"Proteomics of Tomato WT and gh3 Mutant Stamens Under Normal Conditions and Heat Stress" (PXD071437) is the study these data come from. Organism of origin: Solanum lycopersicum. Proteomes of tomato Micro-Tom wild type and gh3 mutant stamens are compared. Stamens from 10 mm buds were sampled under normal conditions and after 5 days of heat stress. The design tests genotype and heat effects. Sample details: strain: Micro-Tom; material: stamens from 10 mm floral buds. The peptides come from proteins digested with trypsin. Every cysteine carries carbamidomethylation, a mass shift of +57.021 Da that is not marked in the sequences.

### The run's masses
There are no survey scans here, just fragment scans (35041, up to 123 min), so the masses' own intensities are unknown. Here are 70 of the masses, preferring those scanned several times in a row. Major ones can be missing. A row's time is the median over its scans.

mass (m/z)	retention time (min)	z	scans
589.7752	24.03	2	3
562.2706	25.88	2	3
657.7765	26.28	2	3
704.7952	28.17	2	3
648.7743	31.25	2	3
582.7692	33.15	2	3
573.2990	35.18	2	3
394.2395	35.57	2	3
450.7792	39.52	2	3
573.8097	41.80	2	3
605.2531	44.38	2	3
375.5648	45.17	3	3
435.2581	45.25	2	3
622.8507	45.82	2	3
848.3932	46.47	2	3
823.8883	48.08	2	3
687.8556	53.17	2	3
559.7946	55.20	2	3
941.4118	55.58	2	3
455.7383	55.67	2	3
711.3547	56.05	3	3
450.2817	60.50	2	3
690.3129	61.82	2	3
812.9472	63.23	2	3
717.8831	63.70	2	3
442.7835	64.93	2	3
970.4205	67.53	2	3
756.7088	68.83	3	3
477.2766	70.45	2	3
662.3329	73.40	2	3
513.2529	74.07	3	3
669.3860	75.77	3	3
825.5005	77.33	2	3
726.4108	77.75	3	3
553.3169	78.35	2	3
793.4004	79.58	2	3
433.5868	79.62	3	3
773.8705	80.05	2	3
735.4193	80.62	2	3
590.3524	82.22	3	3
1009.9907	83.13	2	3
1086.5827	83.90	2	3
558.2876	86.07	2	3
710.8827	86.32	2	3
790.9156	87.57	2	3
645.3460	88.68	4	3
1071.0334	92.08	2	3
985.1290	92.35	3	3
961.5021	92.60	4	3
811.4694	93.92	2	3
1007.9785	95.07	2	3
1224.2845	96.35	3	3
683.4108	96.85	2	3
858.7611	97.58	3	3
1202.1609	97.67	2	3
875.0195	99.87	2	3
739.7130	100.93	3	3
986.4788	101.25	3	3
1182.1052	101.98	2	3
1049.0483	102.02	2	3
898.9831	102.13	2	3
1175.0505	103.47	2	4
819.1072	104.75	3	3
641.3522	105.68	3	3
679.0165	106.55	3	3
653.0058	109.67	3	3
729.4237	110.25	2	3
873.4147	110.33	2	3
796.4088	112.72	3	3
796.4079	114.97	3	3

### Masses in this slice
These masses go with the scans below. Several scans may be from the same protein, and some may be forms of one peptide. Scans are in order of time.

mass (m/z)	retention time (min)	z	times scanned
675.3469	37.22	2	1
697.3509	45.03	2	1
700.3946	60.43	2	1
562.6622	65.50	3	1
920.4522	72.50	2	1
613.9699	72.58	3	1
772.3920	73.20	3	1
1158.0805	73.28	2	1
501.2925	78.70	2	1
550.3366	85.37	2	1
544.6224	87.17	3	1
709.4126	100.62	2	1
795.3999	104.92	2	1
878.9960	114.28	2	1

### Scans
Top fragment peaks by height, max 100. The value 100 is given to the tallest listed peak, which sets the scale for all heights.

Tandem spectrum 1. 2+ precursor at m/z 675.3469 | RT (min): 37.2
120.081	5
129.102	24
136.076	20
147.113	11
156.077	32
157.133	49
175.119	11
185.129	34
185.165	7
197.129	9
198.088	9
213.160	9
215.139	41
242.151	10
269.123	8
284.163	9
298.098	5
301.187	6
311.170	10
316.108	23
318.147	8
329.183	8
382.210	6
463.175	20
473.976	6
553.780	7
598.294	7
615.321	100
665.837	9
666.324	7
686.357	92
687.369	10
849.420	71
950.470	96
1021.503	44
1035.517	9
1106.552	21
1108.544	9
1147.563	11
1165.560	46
Assigned peaks: 175.119 [y1] | 615.321 [y6] | 686.357 [y7] | 849.420 [y8] | 950.470 [y9] | 1021.503 [y10] | 1108.544 [y11] | 1165.560 [y12] | 185.129 [b2] | 242.151 [b3] | 329.183 [b4] | 598.294 [y6-NH3] | 1147.563 [y12-H2O] | 311.170 [b4-H2O] | 382.210 [b5-H2O] | 157.133 [a2] | 301.187 [a4] | 136.076 [Imm-Y]
Top hit: ALGSATYAPANSAR - secure, 99%
Source protein: HECT-type E3 ubiquitin transferase (A0A3Q7G962)

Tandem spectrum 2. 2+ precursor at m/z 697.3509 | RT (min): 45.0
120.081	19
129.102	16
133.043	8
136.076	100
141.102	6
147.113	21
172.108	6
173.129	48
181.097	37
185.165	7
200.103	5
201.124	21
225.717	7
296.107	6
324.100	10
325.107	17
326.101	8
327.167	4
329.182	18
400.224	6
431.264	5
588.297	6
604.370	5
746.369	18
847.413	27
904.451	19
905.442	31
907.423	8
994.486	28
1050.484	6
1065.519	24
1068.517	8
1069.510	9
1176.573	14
Assigned peaks: no ion series assigned
Top hit: unidentified

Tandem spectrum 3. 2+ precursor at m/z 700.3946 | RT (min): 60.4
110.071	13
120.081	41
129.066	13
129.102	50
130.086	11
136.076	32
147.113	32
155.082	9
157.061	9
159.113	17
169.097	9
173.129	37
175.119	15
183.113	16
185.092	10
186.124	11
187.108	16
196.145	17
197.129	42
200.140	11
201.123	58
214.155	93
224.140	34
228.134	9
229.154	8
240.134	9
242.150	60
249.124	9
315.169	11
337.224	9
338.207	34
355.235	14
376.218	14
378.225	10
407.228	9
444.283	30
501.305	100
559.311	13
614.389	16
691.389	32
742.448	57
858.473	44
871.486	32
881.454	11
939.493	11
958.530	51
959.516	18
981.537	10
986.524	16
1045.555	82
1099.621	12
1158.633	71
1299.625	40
Assigned peaks: 147.113 [y1] | 444.283 [y4] | 501.305 [y5] | 614.389 [y6] | 742.448 [y8] | 871.486 [y9] | 958.530 [y10] | 1045.555 [y11] | 1158.633 [y12] | 242.150 [b2] | 355.235 [b3] | 129.102 [y1-H2O] | 130.086 [y1-NH3] | 224.140 [b2-H2O] | 337.224 [b3-H2O] | 338.207 [b3-NH3] | 214.155 [a2] | 691.389 [p-H2O 2+] | 129.066 [internal GA] | 155.082 [internal GP] | 173.129 [internal LS-CO] | 183.113 [internal LS-H2O] | 185.092 [internal PS] | 201.123 [internal LS]
Top hit: QLLSSEGAIGPSIK - secure, 99%
Source protein: HECT-type E3 ubiquitin transferase (A0A3Q7G962)

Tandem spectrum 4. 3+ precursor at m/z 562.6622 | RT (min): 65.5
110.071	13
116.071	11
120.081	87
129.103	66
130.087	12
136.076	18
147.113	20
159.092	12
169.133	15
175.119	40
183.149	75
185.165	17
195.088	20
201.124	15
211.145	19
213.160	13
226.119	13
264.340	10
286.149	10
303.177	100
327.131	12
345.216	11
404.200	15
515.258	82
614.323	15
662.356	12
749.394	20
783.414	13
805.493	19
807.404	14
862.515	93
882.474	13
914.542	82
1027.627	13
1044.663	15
Assigned peaks: 175.119 [y1] | 303.177 [y2] | 515.258 [y4] | 614.323 [y5] | 211.145 [b2] | 805.493 [b7] | 862.515 [b8] | 286.149 [y2-NH3] | 183.149 [a2] | 185.165 [internal VL-CO] | 213.160 [internal VL]
Top hit: LPRPVLEGPIVPDQR - secure, 99%
Source protein: HECT-type E3 ubiquitin transferase (A0A3Q7G962)

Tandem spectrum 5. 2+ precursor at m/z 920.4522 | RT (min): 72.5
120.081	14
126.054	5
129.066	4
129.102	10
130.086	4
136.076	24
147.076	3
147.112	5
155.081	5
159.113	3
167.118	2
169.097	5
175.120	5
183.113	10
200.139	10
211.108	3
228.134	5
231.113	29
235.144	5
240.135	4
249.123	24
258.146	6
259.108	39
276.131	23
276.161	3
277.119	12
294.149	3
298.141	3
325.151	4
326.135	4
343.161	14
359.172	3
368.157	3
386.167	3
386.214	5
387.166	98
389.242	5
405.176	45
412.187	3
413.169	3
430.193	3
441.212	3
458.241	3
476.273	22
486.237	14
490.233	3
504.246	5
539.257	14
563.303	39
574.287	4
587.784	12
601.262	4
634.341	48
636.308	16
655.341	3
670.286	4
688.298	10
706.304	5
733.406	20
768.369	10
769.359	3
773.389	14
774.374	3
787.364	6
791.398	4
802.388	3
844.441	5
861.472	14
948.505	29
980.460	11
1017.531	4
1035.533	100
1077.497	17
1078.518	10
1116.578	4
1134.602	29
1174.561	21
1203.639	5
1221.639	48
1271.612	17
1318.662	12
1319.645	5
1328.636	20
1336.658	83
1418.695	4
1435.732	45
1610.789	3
Assigned peaks: 147.112 [y1] | 276.161 [y2] | 389.242 [y3] | 476.273 [y4] | 563.303 [y5] | 634.341 [y6] | 733.406 [y7] | 861.472 [y8] | 948.505 [y9] | 1035.533 [y10] | 1134.602 [y11] | 1221.639 [y12] | 1336.658 [y13] | 1435.732 [y14] | 277.119 [b2] | 405.176 [b3] | 504.246 [b4] | 706.304 [b6] | 129.102 [y1-H2O] | 130.086 [y1-NH3] | 258.146 [y2-H2O] | 844.441 [y8-NH3] | 1017.531 [y10-H2O] | 1116.578 [y11-H2O] | 1203.639 [y12-H2O] | 1318.662 [y13-H2O] | 1319.645 [y13-NH3] | 1418.695 [y14-NH3] | 773.389 [y15-H2O 2+] | 259.108 [b2-H2O] | 387.166 [b3-H2O] | 486.237 [b4-H2O] | 601.262 [b5-H2O] | 688.298 [b6-H2O] | 787.364 [b7-H2O] | 249.123 [a2] | 200.139 [internal QV-CO] | 228.134 [internal QV] | 343.161 [internal QVD] | 430.193 [internal QVDS] | 490.233 [internal FQVD] | 120.081 [Imm-F]
Top hit: EFQVDSVSSQVASSLEK - secure, 99%
Source protein: Transmembrane protein (LOC101251713, A0A3Q7HXP0)

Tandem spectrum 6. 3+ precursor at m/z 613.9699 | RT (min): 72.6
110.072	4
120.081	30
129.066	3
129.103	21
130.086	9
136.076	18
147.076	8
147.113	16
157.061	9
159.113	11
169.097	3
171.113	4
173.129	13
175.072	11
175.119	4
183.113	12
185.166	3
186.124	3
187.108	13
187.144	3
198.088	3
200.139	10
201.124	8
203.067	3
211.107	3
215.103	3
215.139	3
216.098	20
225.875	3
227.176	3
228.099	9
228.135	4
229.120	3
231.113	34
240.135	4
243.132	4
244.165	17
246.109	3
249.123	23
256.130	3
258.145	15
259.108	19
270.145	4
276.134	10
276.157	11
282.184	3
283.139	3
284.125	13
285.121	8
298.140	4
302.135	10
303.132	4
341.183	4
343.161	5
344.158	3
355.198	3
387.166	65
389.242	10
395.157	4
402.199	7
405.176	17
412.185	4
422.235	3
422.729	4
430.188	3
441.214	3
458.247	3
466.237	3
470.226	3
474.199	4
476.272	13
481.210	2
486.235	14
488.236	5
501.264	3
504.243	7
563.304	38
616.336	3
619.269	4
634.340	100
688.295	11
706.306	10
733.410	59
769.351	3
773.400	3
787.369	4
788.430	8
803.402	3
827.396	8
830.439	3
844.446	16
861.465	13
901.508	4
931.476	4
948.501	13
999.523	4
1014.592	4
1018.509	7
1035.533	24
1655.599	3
Same neutral mass as scan 5, in a different charge state and at about the same time. Shared peaks include that scan's y3, y4, y5, y6, y7, y8, y9 and y10.
Assigned peaks: 147.113 [y1] | 276.157 [y2] | 389.242 [y3] | 476.272 [y4] | 563.304 [y5] | 634.340 [y6] | 733.410 [y7] | 861.465 [y8] | 948.501 [y9] | 1035.533 [y10] | 405.176 [b3] | 504.243 [b4] | 619.269 [b5] | 706.306 [b6] | 129.103 [y1-H2O] | 130.086 [y1-NH3] | 258.145 [y2-H2O] | 616.336 [y6-H2O] | 844.446 [y8-NH3] | 422.235 [y8-H2O 2+] | 422.729 [y8-NH3 2+] | 931.476 [y9-NH3] | 466.237 [y9-NH3 2+] | 1018.509 [y10-NH3] | 773.400 [y15-H2O 2+] | 259.108 [b2-H2O] | 387.166 [b3-H2O] | 486.235 [b4-H2O] | 688.295 [b6-H2O] | 787.369 [b7-H2O] | 249.123 [a2] | 147.076 [internal SS-CO] | 157.061 [internal SS-H2O] | 159.113 [internal SV-CO] | 169.097 [internal SV-H2O] | 171.113 [internal VA] | 173.129 [internal SL-CO] | 175.072 [internal SS] | 183.113 [internal SL-H2O] | 187.108 [internal SV] | 198.088 [internal SQ-H2O] | 200.139 [internal QV-CO] | 201.124 [internal SL] | 203.067 [internal DS] | 215.103 [internal VD] | 215.139 [internal LE-CO] | 216.098 [internal SQ] | 228.099 [internal ASS-H2O] | 228.135 [internal QV] | 243.132 [internal LE] | 246.109 [internal ASS] | 276.134 [internal FQ] | 284.125 [internal VDS-H2O] | 285.121 [internal SSQ-H2O] | 302.135 [internal VDS] | 303.132 [internal SSQ] | 343.161 [internal QVD] | 402.199 [internal VSSQ] | 120.081 [Imm-F]
Top hit: EFQVDSVSSQVASSLEK - secure, 99%
Source protein: Transmembrane protein (LOC101251713, A0A3Q7HXP0)

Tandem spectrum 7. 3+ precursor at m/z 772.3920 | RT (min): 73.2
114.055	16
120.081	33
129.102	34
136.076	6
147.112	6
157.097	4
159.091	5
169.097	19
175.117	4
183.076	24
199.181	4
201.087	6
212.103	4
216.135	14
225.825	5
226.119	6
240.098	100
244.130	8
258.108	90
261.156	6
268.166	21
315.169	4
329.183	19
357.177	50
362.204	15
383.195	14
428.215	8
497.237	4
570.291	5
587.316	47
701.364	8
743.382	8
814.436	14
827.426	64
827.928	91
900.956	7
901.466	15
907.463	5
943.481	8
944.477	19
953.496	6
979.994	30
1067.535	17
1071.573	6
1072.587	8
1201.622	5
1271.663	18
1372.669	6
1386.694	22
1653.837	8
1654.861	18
Assigned peaks: 147.112 [y1] | 261.156 [y2] | 362.204 [y3] | 587.316 [y5] | 701.364 [y6] | 814.436 [y7] | 943.481 [y8] | 1071.573 [y9] | 1271.663 [y11] | 1386.694 [y12] | 743.382 [y13 2+] | 1653.837 [y15] | 827.426 [y15 2+] | 900.956 [y16 2+] | 944.477 [y17 2+] | 979.994 [y18 2+] | 114.055 [b1] | 201.087 [b2] | 258.108 [b3] | 357.177 [b4] | 428.215 [b5] | 1372.669 [b14] | 129.102 [y1-H2O] | 244.130 [y2-NH3] | 570.291 [y5-NH3] | 183.076 [b2-H2O] | 240.098 [b3-H2O] | 497.237 [b6-H2O] | 329.183 [a4] | 157.097 [internal GV] | 169.097 [internal PA] | 212.103 [internal NP] | 226.119 [internal PQ] | 268.166 [internal PAV] | 315.169 [internal SGVA] | 383.195 [internal PAVD] | 120.081 [Imm-F] | 827.928 [y15 2+ isotope]
Top hit: [Acetyl]-ASGVASFPAVDAEKELNPQTNK - secure, 99%
Source protein: Transmembrane protein (LOC101251713, A0A3Q7HXP0)

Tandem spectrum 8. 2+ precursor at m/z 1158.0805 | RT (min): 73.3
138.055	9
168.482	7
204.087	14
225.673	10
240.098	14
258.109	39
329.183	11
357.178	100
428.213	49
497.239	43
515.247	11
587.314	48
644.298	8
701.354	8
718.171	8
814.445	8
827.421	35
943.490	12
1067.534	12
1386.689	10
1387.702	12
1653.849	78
The same neutral mass as scan 7, in a different charge state and at about the same time. Shared peaks include scan 7's b5, y5, y6, y7, y8, y12, y15 and y15 2+.
Assigned peaks: 587.314 [y5] | 701.354 [y6] | 814.445 [y7] | 943.490 [y8] | 1386.689 [y12] | 1653.849 [y15] | 827.421 [y15 2+] | 258.109 [b3] | 357.178 [b4] | 428.213 [b5] | 515.247 [b6] | 240.098 [b3-H2O] | 497.239 [b6-H2O] | 644.298 [b7-H2O] | 329.183 [a4] | 1387.702 [y12 isotope]
Top hit: [Acetyl]-ASGVASFPAVDAEKELNPQTNK - probable, 90%
Source protein: Transmembrane protein (LOC101251713, A0A3Q7HXP0)

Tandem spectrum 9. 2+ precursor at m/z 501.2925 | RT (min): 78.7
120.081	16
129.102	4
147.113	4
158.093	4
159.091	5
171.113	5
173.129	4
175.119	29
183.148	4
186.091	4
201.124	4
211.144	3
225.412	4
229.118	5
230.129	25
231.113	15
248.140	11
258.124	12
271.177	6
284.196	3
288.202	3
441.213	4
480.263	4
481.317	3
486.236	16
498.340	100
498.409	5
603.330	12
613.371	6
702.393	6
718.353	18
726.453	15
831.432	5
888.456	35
Assigned peaks: 175.119 [y1] | 288.202 [y2] | 498.340 [y4] | 613.371 [y5] | 726.453 [y6] | 158.093 [y1-NH3] | 271.177 [y2-NH3] | 481.317 [y4-NH3] | 258.124 [b2-H2O] | 486.236 [b4-H2O] | 248.140 [a2] | 183.148 [internal PL-CO] | 201.124 [internal LD-CO] | 211.144 [internal PL] | 229.118 [internal LD] | 120.081 [Imm-F]
Top hit: QFLDPLLR - secure, 99%
Source protein: HECT-type E3 ubiquitin transferase (A0A3Q7G962)
Further peaks fit a co-eluting peptide: IGIDEWLR (2+, m/z 501.27): 171.113 [b2] | 284.196 [b3] | 603.330 [y4] | 718.353 [y5] | 831.432 [y6] | 888.456 [y7]

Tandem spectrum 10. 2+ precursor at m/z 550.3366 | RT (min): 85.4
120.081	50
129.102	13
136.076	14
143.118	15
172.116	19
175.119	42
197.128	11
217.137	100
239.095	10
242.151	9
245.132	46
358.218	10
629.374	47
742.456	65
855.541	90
Assigned peaks: 175.119 [y1] | 629.374 [y5] | 742.456 [y6] | 855.541 [y7] | 245.132 [b2] | 358.218 [b3] | 217.137 [a2] | 242.151 [internal LQ]
Top hit: MILLNVLQR - secure, 99%
Source protein: HECT-type E3 ubiquitin transferase (A0A3Q7G962)

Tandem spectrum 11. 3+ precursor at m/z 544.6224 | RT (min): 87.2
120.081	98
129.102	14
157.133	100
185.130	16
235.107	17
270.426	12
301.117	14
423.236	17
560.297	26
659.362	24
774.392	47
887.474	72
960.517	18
Assigned peaks: 423.236 [y3] | 560.297 [y4] | 659.362 [y5] | 774.392 [y6] | 887.474 [y7] | 185.130 [b2] | 157.133 [a2] | 301.117 [internal DGQ] | 120.081 [Imm-F]
Top hit: ALFDGQLLDVHFTR - probable, 90%
Source protein: HECT-type E3 ubiquitin transferase (A0A3Q7G962)

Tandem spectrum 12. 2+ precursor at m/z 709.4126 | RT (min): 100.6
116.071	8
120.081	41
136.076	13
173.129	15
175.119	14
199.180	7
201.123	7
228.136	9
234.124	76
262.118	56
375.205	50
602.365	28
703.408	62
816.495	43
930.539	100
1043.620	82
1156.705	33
Assigned peaks: 175.119 [y1] | 602.365 [y5] | 703.408 [y6] | 816.495 [y7] | 930.539 [y8] | 1043.620 [y9] | 1156.705 [y10] | 262.118 [b2] | 375.205 [b3] | 234.124 [a2] | 228.136 [internal LN] | 120.081 [Imm-F]
Top hit: NFLLNLTSVIQR - secure, 99%
Source protein: HECT-type E3 ubiquitin transferase (A0A3Q7G962)

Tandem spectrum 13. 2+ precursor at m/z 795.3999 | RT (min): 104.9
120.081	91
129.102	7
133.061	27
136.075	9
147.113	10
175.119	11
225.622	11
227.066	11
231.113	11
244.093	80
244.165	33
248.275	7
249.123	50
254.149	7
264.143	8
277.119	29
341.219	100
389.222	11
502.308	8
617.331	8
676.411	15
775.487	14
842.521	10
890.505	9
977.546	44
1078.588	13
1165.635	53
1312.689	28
Assigned peaks: no ion series assigned
Top hit: no reliable match

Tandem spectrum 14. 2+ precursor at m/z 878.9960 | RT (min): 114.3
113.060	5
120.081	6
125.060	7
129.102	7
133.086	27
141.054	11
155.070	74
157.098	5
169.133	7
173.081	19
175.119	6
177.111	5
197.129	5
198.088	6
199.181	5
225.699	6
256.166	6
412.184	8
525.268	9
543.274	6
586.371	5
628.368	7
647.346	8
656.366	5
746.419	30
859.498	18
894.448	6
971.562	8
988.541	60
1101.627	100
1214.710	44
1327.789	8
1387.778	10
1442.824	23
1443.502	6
Assigned peaks: 175.119 [y1] | 647.346 [y6] | 746.419 [y7] | 859.498 [y8] | 988.541 [y9] | 1101.627 [y10] | 1214.710 [y11] | 1327.789 [y12] | 1442.824 [y13] | 543.274 [b6] | 656.366 [b7] | 198.088 [b3-H2O] | 412.184 [b5-H2O] | 525.268 [b6-H2O] | 628.368 [a7] | 129.102 [internal GV-CO] | 157.098 [internal GV]
Top hit: GTGVDLIIEIVNSIASR - secure, 99%
Source protein: HECT-type E3 ubiquitin transferase (A0A3Q7G962)

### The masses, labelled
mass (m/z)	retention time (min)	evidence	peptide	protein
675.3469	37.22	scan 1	ALGSATYAPANSAR	HECT-type E3 ubiquitin transferase (A0A3Q7G962)
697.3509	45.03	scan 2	no label	-
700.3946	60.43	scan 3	QLLSSEGAIGPSIK	HECT-type E3 ubiquitin transferase (A0A3Q7G962)
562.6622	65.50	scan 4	LPRPVLEGPIVPDQR	HECT-type E3 ubiquitin transferase (A0A3Q7G962)
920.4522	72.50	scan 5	EFQVDSVSSQVASSLEK	Transmembrane protein (A0A3Q7HXP0)
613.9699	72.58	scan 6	EFQVDSVSSQVASSLEK	Transmembrane protein (A0A3Q7HXP0)
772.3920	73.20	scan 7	[Acetyl]-ASGVASFPAVDAEKELNPQTNK	Transmembrane protein (A0A3Q7HXP0)
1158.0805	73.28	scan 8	[Acetyl]-ASGVASFPAVDAEKELNPQTNK	Transmembrane protein (A0A3Q7HXP0)
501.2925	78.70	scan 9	QFLDPLLR	HECT-type E3 ubiquitin transferase (A0A3Q7G962)
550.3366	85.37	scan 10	MILLNVLQR	HECT-type E3 ubiquitin transferase (A0A3Q7G962)
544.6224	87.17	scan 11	ALFDGQLLDVHFTR	HECT-type E3 ubiquitin transferase (A0A3Q7G962)
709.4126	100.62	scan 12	NFLLNLTSVIQR	HECT-type E3 ubiquitin transferase (A0A3Q7G962)
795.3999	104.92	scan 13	no label	-
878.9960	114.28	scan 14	GTGVDLIIEIVNSIASR	HECT-type E3 ubiquitin transferase (A0A3Q7G962)

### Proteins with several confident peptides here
- Scans 1, 3, 4, 9, 10, 11, 12 and 14: 8 peptides of HECT-type E3 ubiquitin transferase (A0A3Q7G962). These scans cover residues 14-27, 369-377, 517-530, 668-684, 933-940, 1640-1651, 2802-2816 and 3329-3342 of its 3996 residues.
- Scans 5, 6, 7 and 8: 2 peptides of Transmembrane protein (LOC101251713, A0A3Q7HXP0). These scans cover residues 2-40 of its 91 residues.